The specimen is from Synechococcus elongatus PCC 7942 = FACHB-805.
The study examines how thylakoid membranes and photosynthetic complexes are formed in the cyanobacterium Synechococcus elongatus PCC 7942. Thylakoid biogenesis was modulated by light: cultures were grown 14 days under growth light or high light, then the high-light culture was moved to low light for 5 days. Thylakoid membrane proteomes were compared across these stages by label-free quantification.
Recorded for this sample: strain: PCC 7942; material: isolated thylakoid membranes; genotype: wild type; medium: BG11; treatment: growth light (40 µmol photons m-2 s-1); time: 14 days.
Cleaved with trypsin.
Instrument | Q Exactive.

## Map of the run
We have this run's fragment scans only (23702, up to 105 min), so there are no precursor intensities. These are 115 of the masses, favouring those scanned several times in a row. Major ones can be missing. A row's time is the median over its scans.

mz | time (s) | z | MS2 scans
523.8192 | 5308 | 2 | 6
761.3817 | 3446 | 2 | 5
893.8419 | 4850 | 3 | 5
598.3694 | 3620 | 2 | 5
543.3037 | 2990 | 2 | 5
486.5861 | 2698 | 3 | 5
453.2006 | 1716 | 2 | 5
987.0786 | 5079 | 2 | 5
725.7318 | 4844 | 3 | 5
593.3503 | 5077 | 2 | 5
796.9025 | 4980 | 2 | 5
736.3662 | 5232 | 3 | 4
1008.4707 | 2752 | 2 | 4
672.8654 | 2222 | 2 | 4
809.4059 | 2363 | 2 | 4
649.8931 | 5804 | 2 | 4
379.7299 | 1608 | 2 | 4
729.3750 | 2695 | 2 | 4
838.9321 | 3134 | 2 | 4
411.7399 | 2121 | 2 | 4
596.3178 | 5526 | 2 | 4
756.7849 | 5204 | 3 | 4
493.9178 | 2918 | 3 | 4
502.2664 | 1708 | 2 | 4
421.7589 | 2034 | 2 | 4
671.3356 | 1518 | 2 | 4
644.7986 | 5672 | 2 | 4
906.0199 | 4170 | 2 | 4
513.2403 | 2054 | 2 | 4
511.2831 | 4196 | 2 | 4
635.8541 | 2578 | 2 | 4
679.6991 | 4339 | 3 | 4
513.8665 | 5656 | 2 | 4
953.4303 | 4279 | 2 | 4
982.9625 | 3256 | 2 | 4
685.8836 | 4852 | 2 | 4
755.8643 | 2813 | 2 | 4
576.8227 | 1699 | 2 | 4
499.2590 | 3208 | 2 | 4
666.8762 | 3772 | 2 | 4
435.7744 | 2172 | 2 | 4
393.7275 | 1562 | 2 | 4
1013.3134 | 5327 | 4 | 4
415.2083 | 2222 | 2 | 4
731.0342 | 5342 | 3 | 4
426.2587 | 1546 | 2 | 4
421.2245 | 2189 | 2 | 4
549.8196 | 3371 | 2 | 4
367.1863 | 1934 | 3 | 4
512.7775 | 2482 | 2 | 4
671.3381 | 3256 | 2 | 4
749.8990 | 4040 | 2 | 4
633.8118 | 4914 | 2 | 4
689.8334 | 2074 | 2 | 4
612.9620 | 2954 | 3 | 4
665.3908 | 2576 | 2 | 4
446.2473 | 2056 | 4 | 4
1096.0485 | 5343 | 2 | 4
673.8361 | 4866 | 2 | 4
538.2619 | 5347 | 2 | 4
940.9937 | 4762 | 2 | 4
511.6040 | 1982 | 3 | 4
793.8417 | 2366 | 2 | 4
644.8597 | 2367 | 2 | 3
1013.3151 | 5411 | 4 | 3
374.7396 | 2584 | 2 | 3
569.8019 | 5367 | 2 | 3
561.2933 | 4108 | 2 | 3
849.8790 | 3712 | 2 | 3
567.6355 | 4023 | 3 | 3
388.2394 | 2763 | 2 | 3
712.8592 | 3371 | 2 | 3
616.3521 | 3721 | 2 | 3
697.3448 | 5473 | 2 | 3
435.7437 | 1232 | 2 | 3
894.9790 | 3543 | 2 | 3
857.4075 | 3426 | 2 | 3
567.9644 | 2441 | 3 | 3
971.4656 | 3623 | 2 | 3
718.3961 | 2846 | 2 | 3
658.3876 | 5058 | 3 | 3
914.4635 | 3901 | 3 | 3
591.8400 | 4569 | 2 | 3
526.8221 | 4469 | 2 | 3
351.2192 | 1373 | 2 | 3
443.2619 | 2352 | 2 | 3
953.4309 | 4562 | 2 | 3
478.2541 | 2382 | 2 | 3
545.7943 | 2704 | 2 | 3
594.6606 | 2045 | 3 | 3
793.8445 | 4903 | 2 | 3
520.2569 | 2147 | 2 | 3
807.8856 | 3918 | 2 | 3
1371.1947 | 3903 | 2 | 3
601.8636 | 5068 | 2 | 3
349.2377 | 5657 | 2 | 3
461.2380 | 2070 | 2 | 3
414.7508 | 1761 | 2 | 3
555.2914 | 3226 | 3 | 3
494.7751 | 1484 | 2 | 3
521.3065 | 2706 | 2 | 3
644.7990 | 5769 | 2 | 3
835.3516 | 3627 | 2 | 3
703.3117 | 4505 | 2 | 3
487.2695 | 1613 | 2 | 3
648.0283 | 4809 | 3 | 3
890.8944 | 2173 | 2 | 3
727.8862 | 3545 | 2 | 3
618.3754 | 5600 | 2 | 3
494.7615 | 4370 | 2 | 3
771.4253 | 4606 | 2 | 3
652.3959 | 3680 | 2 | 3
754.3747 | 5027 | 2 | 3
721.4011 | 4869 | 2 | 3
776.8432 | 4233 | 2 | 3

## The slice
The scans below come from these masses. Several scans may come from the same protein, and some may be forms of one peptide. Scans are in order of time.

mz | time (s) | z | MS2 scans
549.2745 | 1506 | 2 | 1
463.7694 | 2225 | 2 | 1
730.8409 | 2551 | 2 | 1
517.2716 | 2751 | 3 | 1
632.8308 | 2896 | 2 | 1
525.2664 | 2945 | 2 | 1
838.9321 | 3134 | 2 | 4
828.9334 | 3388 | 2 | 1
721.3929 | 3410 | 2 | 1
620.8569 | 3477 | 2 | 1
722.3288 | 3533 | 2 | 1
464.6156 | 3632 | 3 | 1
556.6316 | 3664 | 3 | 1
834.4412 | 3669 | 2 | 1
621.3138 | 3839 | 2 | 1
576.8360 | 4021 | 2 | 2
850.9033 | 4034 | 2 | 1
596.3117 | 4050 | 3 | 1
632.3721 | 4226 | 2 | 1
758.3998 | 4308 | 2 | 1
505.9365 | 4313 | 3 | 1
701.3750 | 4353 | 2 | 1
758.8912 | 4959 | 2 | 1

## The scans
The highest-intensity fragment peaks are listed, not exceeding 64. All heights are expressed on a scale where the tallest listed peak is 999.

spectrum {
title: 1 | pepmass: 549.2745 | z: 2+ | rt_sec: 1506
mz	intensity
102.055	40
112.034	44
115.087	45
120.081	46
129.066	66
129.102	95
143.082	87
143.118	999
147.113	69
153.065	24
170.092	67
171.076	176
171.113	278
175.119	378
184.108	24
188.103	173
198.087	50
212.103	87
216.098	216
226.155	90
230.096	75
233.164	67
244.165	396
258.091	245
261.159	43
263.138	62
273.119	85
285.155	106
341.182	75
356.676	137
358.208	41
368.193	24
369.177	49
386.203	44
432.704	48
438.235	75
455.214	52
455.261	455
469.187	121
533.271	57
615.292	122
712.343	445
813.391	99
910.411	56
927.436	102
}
Best hit: GINTPC[+57.0215]PNPK (confidence 99%)
Protein: Uncharacterized protein (Synpcc7942_0682, Q31QF5)
Peaks accounted for: y1-H2O+ (129.102); a2+ (143.118); y1+ (147.113); b2+ (171.113); int. PN-CO (184.108); int. NT-CO (188.103); int. NT-H2O (198.087); int. PN (212.103); int. NT (216.098); y2-H2O+ (226.155); int. PC[+57.0215]-CO (230.096); y2+ (244.165); int. PC[+57.0215] (258.091); b3+ (285.155); y3-NH3+ (341.182); y6++ (356.676); y3+ (358.208); b4-H2O+ (368.193); b4-NH3+ (369.177); b4+ (386.203); y4-NH3+ (438.235); y8-H2O++ (455.214); y4+ (455.261); int. PC[+57.0215]PN (469.187); y5+ (615.292); y6+ (712.343); y7+ (813.391); y8-NH3+ (910.411); y8+ (927.436)

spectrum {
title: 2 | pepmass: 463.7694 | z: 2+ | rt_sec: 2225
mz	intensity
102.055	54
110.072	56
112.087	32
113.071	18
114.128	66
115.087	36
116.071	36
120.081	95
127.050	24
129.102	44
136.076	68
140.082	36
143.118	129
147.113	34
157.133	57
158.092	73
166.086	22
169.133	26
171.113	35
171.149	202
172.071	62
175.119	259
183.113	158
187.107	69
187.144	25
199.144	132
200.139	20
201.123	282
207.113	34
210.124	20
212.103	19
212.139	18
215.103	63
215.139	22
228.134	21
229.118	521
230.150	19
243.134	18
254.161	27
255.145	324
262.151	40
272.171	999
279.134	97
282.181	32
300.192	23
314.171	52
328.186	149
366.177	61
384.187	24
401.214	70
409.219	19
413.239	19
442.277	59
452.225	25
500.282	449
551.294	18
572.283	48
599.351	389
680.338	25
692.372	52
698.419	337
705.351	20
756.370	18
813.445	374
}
Best hit: IDVVVEPR (confidence 99%)
Protein: Uncharacterized protein (Synpcc7942_0682, Q31QF5)
Peaks accounted for: imm. E (102.055); imm. R-NH3 (112.087); y1-NH3+ (158.092); int. VV-CO (171.149); y1+ (175.119); int. DV-CO (187.107); int. VV (199.144); a2+ (201.123); int. DV (215.103); b2+ (229.118); y2-H2O+ (254.161); y2-NH3+ (255.145); y2+ (272.171); a3+ (300.192); int. DVV (314.171); b3+ (328.186); y3-NH3+ (384.187); y3+ (401.214); int. DVVV (413.239); y4+ (500.282); y5+ (599.351); y6+ (698.419); y7+ (813.445)

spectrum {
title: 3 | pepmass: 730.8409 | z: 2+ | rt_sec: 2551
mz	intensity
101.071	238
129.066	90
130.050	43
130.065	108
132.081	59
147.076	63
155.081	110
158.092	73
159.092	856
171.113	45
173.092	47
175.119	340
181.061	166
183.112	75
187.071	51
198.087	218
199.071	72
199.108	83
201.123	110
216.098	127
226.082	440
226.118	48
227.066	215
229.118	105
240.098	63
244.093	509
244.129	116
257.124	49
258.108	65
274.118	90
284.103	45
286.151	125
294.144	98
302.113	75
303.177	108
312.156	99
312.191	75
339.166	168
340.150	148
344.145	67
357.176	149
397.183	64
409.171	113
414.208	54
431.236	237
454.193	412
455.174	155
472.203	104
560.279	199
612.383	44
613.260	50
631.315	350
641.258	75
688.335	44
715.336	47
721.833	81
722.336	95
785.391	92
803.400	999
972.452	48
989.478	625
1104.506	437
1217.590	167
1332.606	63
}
Best hit: QDLDWATAEQQR (confidence 99%)
Protein: Uncharacterized protein (Synpcc7942_0682, Q31QF5)
Peaks accounted for: a1+ (101.071); int. AT-H2O (155.081); y1-NH3+ (158.092); imm. W (159.092); int. AT (173.092); y1+ (175.119); int. DL-CO (201.123); a2+ (216.098); b2-H2O+ (226.082); int. ATA-H2O (226.118); b2-NH3+ (227.066); int. DL (229.118); int. EQ-H2O (240.098); b2+ (244.093); int. ATA (244.129); int. QQ (257.124); int. EQ (258.108); int. DW-CO (274.118); y2-NH3+ (286.151); int. DW (302.113); y2+ (303.177); b3-H2O+ (339.166); b3-NH3+ (340.150); int. DLD (344.145); b3+ (357.176); y3-NH3+ (414.208); y3+ (431.236); b4-H2O+ (454.193); b4-NH3+ (455.174); b4+ (472.203); y4+ (560.279); y5+ (631.315); b5-NH3+ (641.258); y6-NH3+ (715.336); parent-H2O++ (721.833); parent-H2O++ iso1 (722.336); y7-H2O+ (785.391); y7+ (803.400); y8-NH3+ (972.452); y8+ (989.478); y9+ (1104.506); y10+ (1217.590); y11+ (1332.606)

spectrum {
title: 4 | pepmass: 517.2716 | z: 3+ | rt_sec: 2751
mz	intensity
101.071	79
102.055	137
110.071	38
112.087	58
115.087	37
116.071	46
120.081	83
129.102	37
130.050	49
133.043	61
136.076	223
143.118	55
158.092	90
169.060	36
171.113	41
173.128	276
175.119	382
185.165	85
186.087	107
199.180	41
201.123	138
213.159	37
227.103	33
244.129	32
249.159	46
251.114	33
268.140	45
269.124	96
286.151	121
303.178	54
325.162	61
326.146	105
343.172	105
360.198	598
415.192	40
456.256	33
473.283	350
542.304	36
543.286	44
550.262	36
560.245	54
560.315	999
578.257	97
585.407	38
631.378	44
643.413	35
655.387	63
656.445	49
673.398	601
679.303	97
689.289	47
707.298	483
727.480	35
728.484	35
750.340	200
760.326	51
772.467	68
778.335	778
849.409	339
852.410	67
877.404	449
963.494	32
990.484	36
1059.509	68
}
Best hit: EREYEAVLSLGQR (confidence 99%)
Protein: Uncharacterized protein (Synpcc7942_0682, Q31QF5)
Peaks accounted for: imm. Q (101.071); a1+ (102.055); imm. R-NH3 (112.087); imm. Y (136.076); int. AV-CO (143.118); y1-NH3+ (158.092); int. AV (171.113); int. LS-CO (173.128); y1+ (175.119); int. VL-CO (185.165); int. GQ (186.087); int. LS (201.123); int. VL (213.159); b2-H2O+ (268.140); b2-NH3+ (269.124); b2+ (286.151); y2+ (303.178); y3-NH3+ (343.172); y3+ (360.198); b3+ (415.192); y4-NH3+ (456.256); y4+ (473.283); y5-H2O+ (542.304); y5-NH3+ (543.286); a4+ (550.262); b4-H2O+ (560.245); y5+ (560.315); b4+ (578.257); y6-H2O+ (655.387); y6+ (673.398); a5+ (679.303); b5-H2O+ (689.289); b5+ (707.298); a6+ (750.340); b6-H2O+ (760.326); y7+ (772.467); b6+ (778.335); a7+ (849.409); b7+ (877.404); b8+ (990.484); b9-H2O+ (1059.509)

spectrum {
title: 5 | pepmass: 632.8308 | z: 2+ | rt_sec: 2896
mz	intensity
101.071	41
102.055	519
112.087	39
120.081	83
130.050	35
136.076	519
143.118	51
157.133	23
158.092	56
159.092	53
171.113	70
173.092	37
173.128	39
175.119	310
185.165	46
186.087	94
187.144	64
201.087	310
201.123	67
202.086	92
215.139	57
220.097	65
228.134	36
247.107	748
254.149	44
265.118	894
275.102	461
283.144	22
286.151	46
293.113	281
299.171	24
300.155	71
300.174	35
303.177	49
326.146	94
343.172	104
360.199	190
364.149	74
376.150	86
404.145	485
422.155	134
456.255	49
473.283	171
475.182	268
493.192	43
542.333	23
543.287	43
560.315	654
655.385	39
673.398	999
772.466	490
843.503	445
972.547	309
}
Compared with scan 4, the neutral mass is about 285.15 Da lighter. Recurring here: scan 4's y1+, y2+, y3+, y4+, y5+, y6+ and y7+. Moved by the same mass: that scan's b4+ to 293.113 (b2+ here), b5+ to 422.155 (b3+ here), b6+ to 493.192 (b4+ here).
Best hit: EYEAVLSLGQR (confidence 99%)
Protein: Uncharacterized protein (Synpcc7942_0682, Q31QF5)
Peaks accounted for: imm. Q (101.071); a1+ (102.055); imm. R-NH3 (112.087); imm. Y (136.076); int. AV-CO (143.118); y1-NH3+ (158.092); int. AV (171.113); int. EA-CO (173.092); int. LS-CO (173.128); y1+ (175.119); int. GQ (186.087); int. EA (201.087); int. LS (201.123); a2+ (265.118); b2-H2O+ (275.102); y2-NH3+ (286.151); b2+ (293.113); int. LGQ (299.171); int. EAV (300.155); y2+ (303.177); y3-NH3+ (343.172); y3+ (360.199); int. YEA (364.149); b3-H2O+ (404.145); b3+ (422.155); y4-NH3+ (456.255); y4+ (473.283); b4-H2O+ (475.182); b4+ (493.192); y5-NH3+ (543.287); y5+ (560.315); y6-H2O+ (655.385); y6+ (673.398); y7+ (772.466); y8+ (843.503); y9+ (972.547)

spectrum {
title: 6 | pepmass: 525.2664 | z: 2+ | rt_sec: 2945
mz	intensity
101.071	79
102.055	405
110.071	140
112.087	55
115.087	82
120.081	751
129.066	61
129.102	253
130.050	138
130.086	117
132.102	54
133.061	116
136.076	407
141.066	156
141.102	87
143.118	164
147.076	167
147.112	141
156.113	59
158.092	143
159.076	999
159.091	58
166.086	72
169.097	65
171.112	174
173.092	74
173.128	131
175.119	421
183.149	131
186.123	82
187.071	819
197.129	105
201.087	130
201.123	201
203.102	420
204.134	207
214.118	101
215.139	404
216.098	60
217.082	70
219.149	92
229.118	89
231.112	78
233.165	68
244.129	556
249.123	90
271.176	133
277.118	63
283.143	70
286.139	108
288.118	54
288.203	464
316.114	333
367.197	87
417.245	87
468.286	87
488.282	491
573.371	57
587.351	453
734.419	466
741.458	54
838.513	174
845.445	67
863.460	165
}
Best hit: DAEFVAELR (confidence 99%)
Protein: Uncharacterized protein (Synpcc7942_0682, Q31QF5)
Peaks accounted for: imm. E (102.055); imm. R-NH3 (112.087); imm. F (120.081); int. VA-CO (143.118); y1-NH3+ (158.092); a2+ (159.076); int. VA (171.112); int. AE-CO (173.092); y1+ (175.119); b2+ (187.071); int. AE (201.087); int. EF-CO (249.123); y2-NH3+ (271.176); int. EF (277.118); a3+ (288.118); y2+ (288.203); b3+ (316.114); y3+ (417.245); y4+ (488.282); y5+ (587.351); y6+ (734.419); y7-H2O+ (845.445); y7+ (863.460)

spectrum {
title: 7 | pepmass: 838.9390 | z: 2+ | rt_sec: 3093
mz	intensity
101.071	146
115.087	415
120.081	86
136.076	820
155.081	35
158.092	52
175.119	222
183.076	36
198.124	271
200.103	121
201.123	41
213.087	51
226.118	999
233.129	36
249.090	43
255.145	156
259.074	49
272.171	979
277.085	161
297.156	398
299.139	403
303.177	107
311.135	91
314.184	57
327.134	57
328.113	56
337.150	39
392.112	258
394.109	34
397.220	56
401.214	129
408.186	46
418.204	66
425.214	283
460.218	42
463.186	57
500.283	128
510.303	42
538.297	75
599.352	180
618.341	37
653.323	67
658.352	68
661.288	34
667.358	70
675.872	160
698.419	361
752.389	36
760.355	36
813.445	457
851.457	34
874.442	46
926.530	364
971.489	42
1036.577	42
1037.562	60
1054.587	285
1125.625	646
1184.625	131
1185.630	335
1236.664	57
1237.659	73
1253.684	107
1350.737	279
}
Against scan 2, this peptide measures about 750.34 Da heavier. Recurring here: that scan's y1+, y2+, y3+, y4+, y5+, y6+ and y7+.
Best hit: YYPQAQIDVVVEPR (confidence 99%)
Protein: Uncharacterized protein (Synpcc7942_0682, Q31QF5)
Peaks accounted for: imm. Q (101.071); imm. Y (136.076); y1-NH3+ (158.092); y1+ (175.119); int. PQ-CO (198.124); int. QA (200.103); int. PQ (226.118); y2-NH3+ (255.145); y2+ (272.171); int. PQA (297.156); a2+ (299.139); b2+ (327.134); y3+ (401.214); int. PQAQ (425.214); int. YPQA (460.218); y4+ (500.283); int. PQAQI (538.297); y5+ (599.352); y11-H2O++ (618.341); int. PQAQID (653.323); y12-NH3++ (667.358); y12++ (675.872); y6+ (698.419); y7+ (813.445); y8+ (926.530); y9-H2O+ (1036.577); y9-NH3+ (1037.562); y9+ (1054.587); y10+ (1125.625); y11-NH3+ (1236.664); y11-NH3+ iso1 (1237.659); y11+ (1253.684); y12+ (1350.737)

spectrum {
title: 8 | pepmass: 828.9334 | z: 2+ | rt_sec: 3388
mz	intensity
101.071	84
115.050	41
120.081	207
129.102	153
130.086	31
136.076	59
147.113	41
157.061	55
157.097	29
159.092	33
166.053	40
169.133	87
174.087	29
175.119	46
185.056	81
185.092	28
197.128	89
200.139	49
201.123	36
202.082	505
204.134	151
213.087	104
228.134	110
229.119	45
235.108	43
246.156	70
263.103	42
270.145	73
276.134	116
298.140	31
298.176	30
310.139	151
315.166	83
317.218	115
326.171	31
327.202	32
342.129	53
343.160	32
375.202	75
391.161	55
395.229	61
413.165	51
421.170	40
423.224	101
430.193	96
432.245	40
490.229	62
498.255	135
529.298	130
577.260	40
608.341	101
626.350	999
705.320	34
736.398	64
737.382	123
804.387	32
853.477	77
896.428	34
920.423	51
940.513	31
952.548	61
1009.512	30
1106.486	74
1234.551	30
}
Best hit: SNLDFQVVQPPDIGK (confidence 99%)
Protein: Uncharacterized protein (Synpcc7942_0682, Q31QF5)
Peaks accounted for: imm. Q (101.071); imm. F (120.081); y1-H2O+ (129.102); y1-NH3+ (130.086); y1+ (147.113); a2+ (174.087); b2-NH3+ (185.056); int. PD-CO (185.092); int. NL-CO (200.139); int. LD-CO (201.123); b2+ (202.082); y2+ (204.134); int. PD (213.087); int. NL (228.134); int. LD (229.119); int. DF-CO (235.108); int. DF (263.103); int. FQ (276.134); b3-NH3+ (298.140); int. PPD (310.139); b3+ (315.166); y3+ (317.218); int. PDI (326.171); int. QVV (327.202); int. NLD (343.160); int. FQV (375.202); int. DFQ (391.161); b4-NH3+ (413.165); int. PPDI (423.224); b4+ (430.193); y4+ (432.245); int. NLDF (490.229); y5+ (529.298); b5+ (577.260); y6-H2O+ (608.341); y6+ (626.350); b6+ (705.320); y7-H2O+ (736.398); y7-NH3+ (737.382); b7+ (804.387); y8+ (853.477); y9+ (952.548)

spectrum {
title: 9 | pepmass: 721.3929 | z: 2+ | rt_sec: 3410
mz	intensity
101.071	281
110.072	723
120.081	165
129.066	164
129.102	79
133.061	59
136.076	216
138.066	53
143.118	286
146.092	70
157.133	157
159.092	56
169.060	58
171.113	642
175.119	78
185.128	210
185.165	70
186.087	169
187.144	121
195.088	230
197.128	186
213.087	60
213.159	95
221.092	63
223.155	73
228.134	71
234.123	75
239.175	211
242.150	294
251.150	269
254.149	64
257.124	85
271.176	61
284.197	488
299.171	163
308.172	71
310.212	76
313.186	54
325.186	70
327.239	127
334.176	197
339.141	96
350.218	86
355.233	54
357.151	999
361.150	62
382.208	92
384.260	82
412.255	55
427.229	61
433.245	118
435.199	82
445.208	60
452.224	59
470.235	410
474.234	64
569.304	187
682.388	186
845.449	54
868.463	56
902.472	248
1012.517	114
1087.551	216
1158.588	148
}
Best hit: LGLAGQGYLVLHGGS (confidence 99%)
Protein: Uncharacterized protein (Synpcc7942_0682, Q31QF5)
Peaks accounted for: imm. Q (101.071); imm. H (110.072); int. AG (129.066); imm. Y (136.076); a2+ (143.118); int. LA-CO (157.133); b2+ (171.113); int. LA (185.128); int. LV-CO (185.165); int. GQ (186.087); int. HG (195.088); int. LV (213.159); int. GY (221.092); int. LH-CO (223.155); int. GLA (242.150); int. LH (251.150); int. AGQ (257.124); b3+ (284.197); int. GLAG (299.171); int. LHG (308.172); a4+ (327.239); int. GYL (334.176); y4-H2O+ (339.141); int. VLH (350.218); b4+ (355.233); y4+ (357.151); a5+ (384.260); b5+ (412.255); int. GYLV (433.245); y5-H2O+ (452.224); y5+ (470.235); y6+ (569.304); y7+ (682.388); y8+ (845.449); y9+ (902.472); y10-H2O+ (1012.517); y11+ (1087.551); y12+ (1158.588)

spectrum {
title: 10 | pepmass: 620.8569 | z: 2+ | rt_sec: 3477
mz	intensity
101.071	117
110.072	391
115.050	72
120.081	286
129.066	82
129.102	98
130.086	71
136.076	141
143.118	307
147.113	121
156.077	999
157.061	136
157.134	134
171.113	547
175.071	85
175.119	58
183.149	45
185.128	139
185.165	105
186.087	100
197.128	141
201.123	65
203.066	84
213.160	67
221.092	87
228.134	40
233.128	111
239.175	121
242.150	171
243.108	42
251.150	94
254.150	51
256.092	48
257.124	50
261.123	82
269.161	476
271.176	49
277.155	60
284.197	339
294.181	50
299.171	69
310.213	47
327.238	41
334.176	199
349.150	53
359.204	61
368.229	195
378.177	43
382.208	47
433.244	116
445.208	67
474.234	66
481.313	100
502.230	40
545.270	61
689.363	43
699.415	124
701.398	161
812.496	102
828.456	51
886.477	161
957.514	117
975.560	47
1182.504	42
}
Relative to scan 9, this peptide measures about 201.07 Da lighter. The peaks in common include that scan's b2+ and b3+. Moved by the same mass: scan 9's y4+ to 156.077 (y1+ here), y5+ to 269.161 (y2+ here), y6+ to 368.229 (y3+ here), y7+ to 481.313 (y4+ here), y9+ to 701.398 (y6+ here).
Best hit: LGLAGQGYLVLH (confidence 99%)
Protein: Uncharacterized protein (Synpcc7942_0682, Q31QF5)
Peaks accounted for: imm. Q (101.071); imm. H (110.072); int. AG (129.066); imm. Y (136.076); a2+ (143.118); y1+ (156.077); int. LA-CO (157.134); b2+ (171.113); int. LA (185.128); int. LV-CO (185.165); int. GQ (186.087); int. LV (213.160); int. GY (221.092); int. GLA (242.150); int. GQG (243.108); y2-H2O+ (251.150); int. AGQ (257.124); y2+ (269.161); int. YL (277.155); b3+ (284.197); int. GLAG (299.171); int. GYL (334.176); int. QGY (349.150); y3+ (368.229); int. GYLV (433.244); y4+ (481.313); y6+ (701.398); y8+ (886.477); y9+ (957.514)

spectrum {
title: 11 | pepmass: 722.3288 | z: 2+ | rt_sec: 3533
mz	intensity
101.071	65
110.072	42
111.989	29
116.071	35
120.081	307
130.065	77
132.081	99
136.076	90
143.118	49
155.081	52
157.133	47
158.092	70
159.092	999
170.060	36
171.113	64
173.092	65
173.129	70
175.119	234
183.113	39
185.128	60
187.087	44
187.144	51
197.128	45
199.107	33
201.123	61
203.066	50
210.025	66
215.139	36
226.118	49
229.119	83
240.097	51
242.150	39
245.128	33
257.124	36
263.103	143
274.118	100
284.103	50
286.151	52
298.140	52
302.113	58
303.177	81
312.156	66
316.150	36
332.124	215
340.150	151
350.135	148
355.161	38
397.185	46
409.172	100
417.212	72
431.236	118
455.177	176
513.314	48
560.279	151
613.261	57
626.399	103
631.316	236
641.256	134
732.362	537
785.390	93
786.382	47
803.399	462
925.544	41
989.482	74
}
Relative to scan 3, the neutral mass is about 17.02 Da lighter. Recurring here: that scan's y1+, y2+, y3+, y4+, y5+, y7+ and y8+. Shifted by that mass: scan 3's b3+ to 340.150, b4+ to 455.177.
Best hit: [-17.0265]-QDLDWATAEQQR (confidence 99%)
Protein: Uncharacterized protein (Synpcc7942_0682, Q31QF5)
Peaks accounted for: imm. Q (101.071); int. AT-H2O (155.081); y1-NH3+ (158.092); imm. W (159.092); int. AT (173.092); y1+ (175.119); int. DL-CO (201.123); int. DL (229.119); int. QQ (257.124); int. DW-CO (274.118); y2-NH3+ (286.151); int. DW (302.113); y2+ (303.177); a3+ (312.156); b3+ (340.150); y3+ (431.236); b4+ (455.177); y4+ (560.279); a5+ (613.261); y5+ (631.316); b5+ (641.256); y6+ (732.362); y7-H2O+ (785.390); y7+ (803.399); y8+ (989.482)

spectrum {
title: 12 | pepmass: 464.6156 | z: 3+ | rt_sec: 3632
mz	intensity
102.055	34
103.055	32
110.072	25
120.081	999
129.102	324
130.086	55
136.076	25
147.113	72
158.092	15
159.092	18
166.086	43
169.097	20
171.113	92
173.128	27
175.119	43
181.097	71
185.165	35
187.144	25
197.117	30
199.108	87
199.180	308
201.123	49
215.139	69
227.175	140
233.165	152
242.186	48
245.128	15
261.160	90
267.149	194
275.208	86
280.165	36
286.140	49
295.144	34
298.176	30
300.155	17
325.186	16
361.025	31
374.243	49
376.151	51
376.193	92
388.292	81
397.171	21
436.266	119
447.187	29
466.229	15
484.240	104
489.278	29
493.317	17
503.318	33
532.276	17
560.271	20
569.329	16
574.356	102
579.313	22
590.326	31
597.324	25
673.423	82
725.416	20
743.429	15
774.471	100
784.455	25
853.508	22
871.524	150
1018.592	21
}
Best hit: ILFFPTVADLKK (confidence 99%)
Protein: Uncharacterized protein (Synpcc7942_0682, Q31QF5)
Peaks accounted for: imm. F (120.081); y1-H2O+ (129.102); y1-NH3+ (130.086); y1+ (147.113); int. VA (171.113); int. TV-CO (173.128); int. PT-H2O (181.097); int. PT (199.108); a2+ (199.180); int. TV (201.123); b2+ (227.175); int. LF-CO (233.165); int. LK (242.186); int. FP (245.128); int. LF (261.160); int. FF-CO (267.149); y2+ (275.208); int. PTV-H2O (280.165); int. VAD (286.140); int. FF (295.144); int. PTV (298.176); int. ADL (300.155); b3+ (374.243); y3+ (388.292); y8++ (436.266); int. PTVAD (484.240); y4+ (503.318); y5+ (574.356); int. PTVADL (597.324); y6+ (673.423); y7+ (774.471); y8-H2O+ (853.508); y8+ (871.524); y9+ (1018.592)

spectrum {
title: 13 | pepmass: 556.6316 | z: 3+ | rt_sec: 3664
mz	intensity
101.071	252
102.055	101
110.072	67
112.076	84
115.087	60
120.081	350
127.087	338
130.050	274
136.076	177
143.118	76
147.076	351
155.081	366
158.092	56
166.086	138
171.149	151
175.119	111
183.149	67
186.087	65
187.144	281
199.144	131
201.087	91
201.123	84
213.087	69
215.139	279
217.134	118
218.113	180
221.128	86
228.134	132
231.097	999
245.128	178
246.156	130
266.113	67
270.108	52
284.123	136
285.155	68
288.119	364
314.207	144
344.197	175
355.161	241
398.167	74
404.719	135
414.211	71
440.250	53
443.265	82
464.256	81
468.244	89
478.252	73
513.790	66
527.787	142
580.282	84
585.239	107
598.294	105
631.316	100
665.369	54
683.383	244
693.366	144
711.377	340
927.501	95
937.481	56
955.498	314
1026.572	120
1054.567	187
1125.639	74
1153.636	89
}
Best hit: EQRPSLPFVVVQGPD (confidence 99%)
Protein: Uncharacterized protein (Synpcc7942_0682, Q31QF5)
Peaks accounted for: imm. Q (101.071); a1+ (102.055); imm. F (120.081); y2-H2O+ (213.087); y2+ (231.097); y3-H2O+ (270.108); int. VQG (285.155); y3+ (288.119); int. PFV (344.197); y4-H2O+ (398.167); b7++ (404.719); b3+ (414.211); int. PFVV (443.265); b8++ (478.252); b9++ (527.787); b5-H2O+ (580.282); b5+ (598.294); a6+ (683.383); b6-H2O+ (693.366); b6+ (711.377); a8+ (927.501); b8-H2O+ (937.481); b8+ (955.498); a9+ (1026.572); b9+ (1054.567); a10+ (1125.639); b10+ (1153.636)

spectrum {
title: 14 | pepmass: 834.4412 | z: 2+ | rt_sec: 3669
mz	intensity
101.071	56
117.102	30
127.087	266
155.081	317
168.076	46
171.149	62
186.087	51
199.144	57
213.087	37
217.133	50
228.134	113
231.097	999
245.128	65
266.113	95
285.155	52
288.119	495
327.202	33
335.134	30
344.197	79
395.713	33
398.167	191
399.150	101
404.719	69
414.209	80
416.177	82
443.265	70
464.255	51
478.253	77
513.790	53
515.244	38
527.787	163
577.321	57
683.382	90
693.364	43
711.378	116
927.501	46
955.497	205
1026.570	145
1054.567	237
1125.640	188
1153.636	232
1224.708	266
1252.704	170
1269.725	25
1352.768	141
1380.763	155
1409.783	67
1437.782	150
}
Same neutral mass as scan 13, at another charge and at about the same time. The peaks in common include scan 13's b7++, b8+, b8++, b9+, b9++, b10+, y2+ and y3+.
Best hit: EQRPSLPFVVVQGPD (confidence 99%)
Protein: Uncharacterized protein (Synpcc7942_0682, Q31QF5)
Peaks accounted for: imm. Q (101.071); int. GP-CO (127.087); int. GP (155.081); int. VV-CO (171.149); int. QG (186.087); int. VV (199.144); y2-H2O+ (213.087); int. PF-CO (217.133); int. VQ (228.134); y2+ (231.097); int. PF (245.128); int. VQG (285.155); y3+ (288.119); int. VVQ (327.202); int. PFV (344.197); b7-H2O++ (395.713); y4-H2O+ (398.167); y4-NH3+ (399.150); b7++ (404.719); b3+ (414.209); y4+ (416.177); int. PFVV (443.265); b8++ (478.253); y5+ (515.244); b9++ (527.787); b10++ (577.321); a6+ (683.382); b6-H2O+ (693.364); b6+ (711.378); a8+ (927.501); b8+ (955.497); a9+ (1026.570); b9+ (1054.567); a10+ (1125.640); b10+ (1153.636); a11+ (1224.708); b11+ (1252.704); a12+ (1352.768); b12+ (1380.763); a13+ (1409.783); b13+ (1437.782)

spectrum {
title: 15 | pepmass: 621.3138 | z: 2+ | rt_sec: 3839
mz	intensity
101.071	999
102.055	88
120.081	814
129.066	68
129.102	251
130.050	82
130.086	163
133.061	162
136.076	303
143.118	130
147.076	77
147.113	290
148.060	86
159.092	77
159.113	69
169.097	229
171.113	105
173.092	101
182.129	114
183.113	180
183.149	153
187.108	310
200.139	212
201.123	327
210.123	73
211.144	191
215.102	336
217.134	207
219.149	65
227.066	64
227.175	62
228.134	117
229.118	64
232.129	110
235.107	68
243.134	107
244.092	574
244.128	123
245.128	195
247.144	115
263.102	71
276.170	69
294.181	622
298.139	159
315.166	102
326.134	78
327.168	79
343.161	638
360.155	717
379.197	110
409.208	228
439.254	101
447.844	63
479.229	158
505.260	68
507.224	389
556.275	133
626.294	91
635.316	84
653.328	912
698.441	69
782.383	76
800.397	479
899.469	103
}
Best hit: VDQVFPFDFK (confidence 99%)
Protein: Uncharacterized protein (Synpcc7942_0682, Q31QF5)
Peaks accounted for: imm. Q (101.071); imm. F (120.081); y1-H2O+ (129.102); y1-NH3+ (130.086); y1+ (147.113); a2+ (187.108); int. QV-CO (200.139); b2+ (215.102); int. FP-CO (217.134); int. VF-CO (219.149); int. QV (228.134); int. FD-CO (235.107); int. DQ (244.092); int. FP (245.128); int. VF (247.144); int. FD (263.102); y2-H2O+ (276.170); y2+ (294.181); a3+ (315.166); b3-NH3+ (326.134); y5++ (327.168); b3+ (343.161); int. PFD (360.155); y3+ (409.208); y8-H2O++ (505.260); int. FPFD (507.224); y4+ (556.275); y5-H2O+ (635.316); y5+ (653.328); y6-H2O+ (782.383); y6+ (800.397); y7+ (899.469)

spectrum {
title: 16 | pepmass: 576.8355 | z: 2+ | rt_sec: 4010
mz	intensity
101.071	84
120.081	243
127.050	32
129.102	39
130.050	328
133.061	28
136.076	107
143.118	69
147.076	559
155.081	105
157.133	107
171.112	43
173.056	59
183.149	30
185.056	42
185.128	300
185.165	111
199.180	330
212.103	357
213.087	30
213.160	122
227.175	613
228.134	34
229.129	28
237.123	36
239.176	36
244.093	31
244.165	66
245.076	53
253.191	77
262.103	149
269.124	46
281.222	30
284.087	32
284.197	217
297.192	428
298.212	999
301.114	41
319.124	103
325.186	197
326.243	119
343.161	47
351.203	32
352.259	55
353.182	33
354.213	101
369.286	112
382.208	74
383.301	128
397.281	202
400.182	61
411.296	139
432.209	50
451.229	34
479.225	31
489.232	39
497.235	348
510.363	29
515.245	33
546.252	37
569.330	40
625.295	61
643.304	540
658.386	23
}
Best hit: ILALVPGGIGDQ (confidence 99%)
Protein: Uncharacterized protein (Synpcc7942_0682, Q31QF5)
Peaks accounted for: imm. Q (101.071); y1-NH3+ (130.050); int. GI-CO (143.118); y1+ (147.076); int. PG (155.081); int. LA-CO (157.133); int. GI (171.112); int. GD (173.056); int. LA (185.128); int. LV-CO (185.165); a2+ (199.180); int. PGG (212.103); int. LV (213.160); b2+ (227.175); int. GGI (228.134); y2-H2O+ (244.093); y2-NH3+ (245.076); y2+ (262.103); int. ALV (284.197); b3+ (298.212); y3-H2O+ (301.114); y3+ (319.124); int. PGGI (325.186); int. GIGD (343.161); int. PGGIG (382.208); a4+ (383.301); int. LALV (397.281); b4+ (411.296); y4+ (432.209); y5+ (489.232); int. PGGIGD (497.235); b5+ (510.363); y6+ (546.252); y7-H2O+ (625.295); y7+ (643.304)

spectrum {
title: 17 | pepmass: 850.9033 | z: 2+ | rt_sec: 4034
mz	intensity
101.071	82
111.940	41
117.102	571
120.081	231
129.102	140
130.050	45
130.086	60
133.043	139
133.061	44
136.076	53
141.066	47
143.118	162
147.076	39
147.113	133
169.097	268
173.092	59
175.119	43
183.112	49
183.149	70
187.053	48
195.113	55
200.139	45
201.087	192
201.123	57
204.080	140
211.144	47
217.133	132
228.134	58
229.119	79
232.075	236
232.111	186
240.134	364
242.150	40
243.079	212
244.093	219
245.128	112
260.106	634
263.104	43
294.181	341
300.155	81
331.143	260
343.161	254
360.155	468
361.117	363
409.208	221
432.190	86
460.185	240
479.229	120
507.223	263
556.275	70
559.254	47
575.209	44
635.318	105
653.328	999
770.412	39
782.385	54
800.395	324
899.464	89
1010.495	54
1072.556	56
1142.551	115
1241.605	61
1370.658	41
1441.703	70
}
Against scan 15, the neutral mass is about 459.18 Da heavier. The peaks in common include that scan's y1+, y2+, y3+, y4+, y5+, y6+ and y7+.
Best hit: VC[+57.0215]AEVDQVFPFDFK (confidence 99%)
Protein: Uncharacterized protein (Synpcc7942_0682, Q31QF5)
Peaks accounted for: imm. Q (101.071); imm. F (120.081); y1-H2O+ (129.102); y1-NH3+ (130.086); imm. C(cam) (133.043); y1+ (147.113); int. AE-CO (173.092); int. QV-CO (200.139); int. AE (201.087); int. EV-CO (201.123); int. C[+57.0215]A-CO (204.080); int. FP-CO (217.133); int. QV (228.134); int. EV (229.119); int. C[+57.0215]A (232.075); a2+ (232.111); int. DQ (244.093); int. FP (245.128); b2+ (260.106); int. FD (263.104); y2+ (294.181); int. AEV (300.155); b3+ (331.143); int. VDQ (343.161); int. PFD (360.155); int. C[+57.0215]AE (361.117); y3+ (409.208); a4+ (432.190); b4+ (460.185); int. FPFD (507.223); y4+ (556.275); b5+ (559.254); y5-H2O+ (635.318); y5+ (653.328); y6-H2O+ (782.385); y6+ (800.395); y7+ (899.464); y8-NH3+ (1010.495); y9+ (1142.551); y11+ (1370.658); y12+ (1441.703)

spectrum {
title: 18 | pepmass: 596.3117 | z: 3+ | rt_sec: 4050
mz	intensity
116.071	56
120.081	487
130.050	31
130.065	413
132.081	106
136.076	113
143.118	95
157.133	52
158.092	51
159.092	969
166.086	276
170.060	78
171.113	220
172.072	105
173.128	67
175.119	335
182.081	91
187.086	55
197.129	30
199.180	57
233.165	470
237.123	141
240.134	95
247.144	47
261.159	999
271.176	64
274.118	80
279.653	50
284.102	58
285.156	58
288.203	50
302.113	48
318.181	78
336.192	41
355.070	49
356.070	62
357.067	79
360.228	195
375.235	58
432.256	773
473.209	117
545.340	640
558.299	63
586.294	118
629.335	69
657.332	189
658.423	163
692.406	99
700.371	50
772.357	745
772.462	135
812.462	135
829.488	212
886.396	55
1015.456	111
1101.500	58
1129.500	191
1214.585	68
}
Best hit: DRNSLADWGNLLGSIR (confidence 99%)
Protein: Uncharacterized protein (Synpcc7942_0682, Q31QF5)
Peaks accounted for: int. LG-CO (143.118); y1-NH3+ (158.092); imm. W (159.092); int. LG (171.113); int. GN (172.072); y1+ (175.119); y2-NH3+ (271.176); int. DW-CO (274.118); int. GNL (285.156); y2+ (288.203); int. DW (302.113); y3+ (375.235); y4+ (432.256); b4+ (473.209); y5+ (545.340); a5+ (558.299); b5+ (586.294); a6+ (629.335); b6+ (657.332); y6+ (658.423); b7+ (772.357); y7+ (772.462); y8-NH3+ (812.462); y8+ (829.488); b9+ (1015.456); a10+ (1101.500); b10+ (1129.500)

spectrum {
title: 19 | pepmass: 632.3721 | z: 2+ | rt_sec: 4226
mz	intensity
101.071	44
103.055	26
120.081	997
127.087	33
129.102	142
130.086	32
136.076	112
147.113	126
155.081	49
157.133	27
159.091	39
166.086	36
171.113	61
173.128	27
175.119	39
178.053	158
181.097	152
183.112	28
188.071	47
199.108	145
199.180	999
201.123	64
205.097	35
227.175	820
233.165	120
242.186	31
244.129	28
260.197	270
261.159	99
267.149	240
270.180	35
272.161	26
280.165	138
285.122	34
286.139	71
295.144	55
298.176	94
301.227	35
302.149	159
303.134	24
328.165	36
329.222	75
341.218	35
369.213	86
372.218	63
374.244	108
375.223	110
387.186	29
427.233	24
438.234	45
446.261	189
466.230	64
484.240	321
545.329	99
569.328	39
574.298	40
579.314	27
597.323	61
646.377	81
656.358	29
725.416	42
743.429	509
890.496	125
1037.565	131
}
Relative to scan 12, the neutral mass is about 128.10 Da lighter. The peaks in common include that scan's b2+, b3+ and y1+. Shifted by that mass: that scan's y3+ to 260.197 (y2+ here), y4+ to 375.223 (y3+ here), y5+ to 446.261 (y4+ here), y6+ to 545.329 (y5+ here), y7+ to 646.377 (y6+ here).
Best hit: ILFFPTVADLK (confidence 99%)
Protein: Uncharacterized protein (Synpcc7942_0682, Q31QF5)
Peaks accounted for: imm. F (120.081); y1-H2O+ (129.102); y1-NH3+ (130.086); y1+ (147.113); int. VA (171.113); int. TV-CO (173.128); int. PT-H2O (181.097); int. TV-H2O (183.112); int. PT (199.108); a2+ (199.180); int. TV (201.123); b2+ (227.175); int. LF-CO (233.165); y2-H2O+ (242.186); y2+ (260.197); int. LF (261.159); int. FF-CO (267.149); int. TVA (272.161); int. PTV-H2O (280.165); int. VAD (286.139); int. FF (295.144); int. PTV (298.176); int. PTVA (369.213); y7++ (372.218); b3+ (374.244); y3+ (375.223); int. TVAD (387.186); y4+ (446.261); int. PTVAD (484.240); y5+ (545.329); int. PTVADL (597.323); y6+ (646.377); y7-H2O+ (725.416); y7+ (743.429); y8+ (890.496); y9+ (1037.565)

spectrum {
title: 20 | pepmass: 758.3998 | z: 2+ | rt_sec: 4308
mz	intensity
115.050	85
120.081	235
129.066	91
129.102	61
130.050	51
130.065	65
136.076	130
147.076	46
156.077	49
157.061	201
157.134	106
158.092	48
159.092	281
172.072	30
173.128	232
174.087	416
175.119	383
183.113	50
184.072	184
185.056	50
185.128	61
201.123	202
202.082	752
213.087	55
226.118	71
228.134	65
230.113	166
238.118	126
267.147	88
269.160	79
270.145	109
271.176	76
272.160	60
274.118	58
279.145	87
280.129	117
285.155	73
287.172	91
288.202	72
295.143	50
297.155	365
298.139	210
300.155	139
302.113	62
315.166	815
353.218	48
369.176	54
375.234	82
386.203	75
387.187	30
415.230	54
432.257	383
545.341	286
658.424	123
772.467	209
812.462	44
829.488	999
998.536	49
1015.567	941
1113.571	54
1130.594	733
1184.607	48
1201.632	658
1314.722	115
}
Relative to scan 18, this peptide measures about 271.13 Da lighter. The peaks in common include that scan's y1+, y2+, y3+, y4+, y5+, y6+, y7+ and y8+. Shifted by that mass: scan 18's b4+ to 202.082 (b2+ here), b5+ to 315.166 (b3+ here), b6+ to 386.203 (b4+ here).
Best hit: NSLADWGNLLGSIR (confidence 99%)
Protein: Uncharacterized protein (Synpcc7942_0682, Q31QF5)
Peaks accounted for: int. LA-CO (157.134); y1-NH3+ (158.092); imm. W (159.092); int. GN (172.072); int. SL-CO (173.128); a2+ (174.087); y1+ (175.119); int. SL-H2O (183.113); b2-H2O+ (184.072); b2-NH3+ (185.056); int. LA (185.128); int. SL (201.123); b2+ (202.082); int. NL (228.134); y2-NH3+ (271.176); int. SLA (272.160); int. DW-CO (274.118); int. GNL (285.155); a3+ (287.172); y2+ (288.202); b3-H2O+ (297.155); b3-NH3+ (298.139); int. LAD (300.155); int. DW (302.113); b3+ (315.166); b4-NH3+ (369.176); y3+ (375.234); b4+ (386.203); int. SLAD (387.187); y4-NH3+ (415.230); y4+ (432.257); y5+ (545.341); y6+ (658.424); y7+ (772.467); y8-NH3+ (812.462); y8+ (829.488); y9-NH3+ (998.536); y9+ (1015.567); y10-NH3+ (1113.571); y10+ (1130.594); y11-NH3+ (1184.607); y11+ (1201.632); y12+ (1314.722)

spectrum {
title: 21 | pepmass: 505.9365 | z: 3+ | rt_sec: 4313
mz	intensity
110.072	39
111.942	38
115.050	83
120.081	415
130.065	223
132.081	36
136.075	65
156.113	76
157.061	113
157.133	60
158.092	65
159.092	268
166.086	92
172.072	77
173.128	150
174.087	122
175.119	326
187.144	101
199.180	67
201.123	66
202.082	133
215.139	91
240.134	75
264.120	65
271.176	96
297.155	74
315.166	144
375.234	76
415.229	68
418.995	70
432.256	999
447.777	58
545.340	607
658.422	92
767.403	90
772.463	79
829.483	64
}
The same neutral mass as scan 20, at another charge and at about the same time. Shared peaks include scan 20's b3+, y1+, y3+, y4+, y5+, y6+, y7+ and y8+.
Best hit: NSLADWGNLLGSIR (confidence 99%)
Protein: Uncharacterized protein (Synpcc7942_0682, Q31QF5)
Peaks accounted for: y1-NH3+ (158.092); imm. W (159.092); int. GN (172.072); int. SL-CO (173.128); a2+ (174.087); y1+ (175.119); int. SL (201.123); b2+ (202.082); y2-NH3+ (271.176); b3-H2O+ (297.155); b3+ (315.166); y3+ (375.234); y4-NH3+ (415.229); y4+ (432.256); y5+ (545.340); y6+ (658.422); y7+ (772.463); y8+ (829.483)

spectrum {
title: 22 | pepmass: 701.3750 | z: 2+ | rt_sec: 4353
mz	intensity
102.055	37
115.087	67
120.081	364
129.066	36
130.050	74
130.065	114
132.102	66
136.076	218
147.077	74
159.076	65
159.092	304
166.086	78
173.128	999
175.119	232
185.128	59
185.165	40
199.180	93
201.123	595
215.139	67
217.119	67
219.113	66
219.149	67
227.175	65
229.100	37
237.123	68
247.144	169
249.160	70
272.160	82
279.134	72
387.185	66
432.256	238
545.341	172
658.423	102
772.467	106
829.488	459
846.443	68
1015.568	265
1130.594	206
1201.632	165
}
Compared with scan 20, this peptide measures about 114.05 Da lighter. Recurring here: scan 20's y4+, y5+, y6+, y7+, y8+, y9+, y10+ and y11+. Shifted by that mass: that scan's b3+ to 201.123 (b2+ here), b4+ to 272.160 (b3+ here).
Best hit: SLADWGNLLGSIR (confidence 99%)
Protein: Uncharacterized protein (Synpcc7942_0682, Q31QF5)
Peaks accounted for: imm. W (159.092); a2+ (173.128); y1+ (175.119); int. LA (185.128); int. LL-CO (199.180); b2+ (201.123); int. LL (227.175); b3+ (272.160); b4+ (387.185); y4+ (432.256); y5+ (545.341); y6+ (658.423); y7+ (772.467); y8+ (829.488); y9+ (1015.568); y10+ (1130.594); y11+ (1201.632)

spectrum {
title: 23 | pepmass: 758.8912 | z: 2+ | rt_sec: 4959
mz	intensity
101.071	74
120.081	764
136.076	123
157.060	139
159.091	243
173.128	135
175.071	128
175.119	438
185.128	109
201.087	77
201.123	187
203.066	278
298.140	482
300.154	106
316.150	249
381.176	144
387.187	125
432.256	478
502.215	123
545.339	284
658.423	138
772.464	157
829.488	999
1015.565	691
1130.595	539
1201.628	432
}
Compared with scan 21, this peptide measures about 0.98 Da heavier. Shared peaks include that scan's y1+, y4+, y5+, y6+, y7+ and y8+. Moved by the same mass: scan 21's b2+ to 203.066, b3+ to 316.150.
Best hit: N[+0.9840]SLADWGNLLGSIR (confidence 98%)
Protein: Uncharacterized protein (Synpcc7942_0682, Q31QF5)
Peaks accounted for: imm. W (159.091); int. SL-CO (173.128); a2+ (175.071); y1+ (175.119); int. LA (185.128); int. SL (201.123); b2+ (203.066); b3-H2O+ (298.140); int. LAD (300.154); b3+ (316.150); b4+ (387.187); y4+ (432.256); b5+ (502.215); y5+ (545.339); y6+ (658.423); y7+ (772.464); y8+ (829.488); y9+ (1015.565); y10+ (1130.595); y11+ (1201.628)

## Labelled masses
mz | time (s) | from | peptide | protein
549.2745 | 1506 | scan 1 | GINTPC[+57.0215]PNPK | Uncharacterized protein (Q31QF5)
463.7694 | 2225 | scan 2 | IDVVVEPR | Uncharacterized protein (Q31QF5)
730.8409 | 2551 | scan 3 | QDLDWATAEQQR | Uncharacterized protein (Q31QF5)
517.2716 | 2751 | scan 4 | EREYEAVLSLGQR | Uncharacterized protein (Q31QF5)
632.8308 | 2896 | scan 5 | EYEAVLSLGQR | Uncharacterized protein (Q31QF5)
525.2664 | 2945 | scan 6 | DAEFVAELR | Uncharacterized protein (Q31QF5)
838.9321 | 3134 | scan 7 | YYPQAQIDVVVEPR | Uncharacterized protein (Q31QF5)
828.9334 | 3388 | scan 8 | SNLDFQVVQPPDIGK | Uncharacterized protein (Q31QF5)
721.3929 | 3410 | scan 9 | LGLAGQGYLVLHGGS | Uncharacterized protein (Q31QF5)
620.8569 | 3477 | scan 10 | LGLAGQGYLVLH | Uncharacterized protein (Q31QF5)
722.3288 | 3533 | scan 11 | [-17.0265]-QDLDWATAEQQR | Uncharacterized protein (Q31QF5)
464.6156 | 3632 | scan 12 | ILFFPTVADLKK | Uncharacterized protein (Q31QF5)
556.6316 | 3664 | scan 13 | EQRPSLPFVVVQGPD | Uncharacterized protein (Q31QF5)
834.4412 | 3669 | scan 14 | EQRPSLPFVVVQGPD | Uncharacterized protein (Q31QF5)
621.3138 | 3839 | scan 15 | VDQVFPFDFK | Uncharacterized protein (Q31QF5)
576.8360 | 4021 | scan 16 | ILALVPGGIGDQ | Uncharacterized protein (Q31QF5)
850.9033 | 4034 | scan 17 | VC[+57.0215]AEVDQVFPFDFK | Uncharacterized protein (Q31QF5)
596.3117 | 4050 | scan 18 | DRNSLADWGNLLGSIR | Uncharacterized protein (Q31QF5)
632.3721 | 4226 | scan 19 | ILFFPTVADLK | Uncharacterized protein (Q31QF5)
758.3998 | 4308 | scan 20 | NSLADWGNLLGSIR | Uncharacterized protein (Q31QF5)
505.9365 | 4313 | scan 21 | NSLADWGNLLGSIR | Uncharacterized protein (Q31QF5)
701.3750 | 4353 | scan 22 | SLADWGNLLGSIR | Uncharacterized protein (Q31QF5)
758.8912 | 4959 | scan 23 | N[+0.9840]SLADWGNLLGSIR | Uncharacterized protein (Q31QF5)

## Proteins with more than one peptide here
- Scans 1, 2, 3, 4, 5, 6, 7, 8, 9, 10, 11, 12, 13, 14, 15, 16, 17, 18, 19, 20, 21, 22 and 23: 19 peptides of Uncharacterized protein (Synpcc7942_0682, Q31QF5). These scans cover residues 3-40, 47-89, 139-148, 154-180, 207-230 and 232-246 of its 319 residues.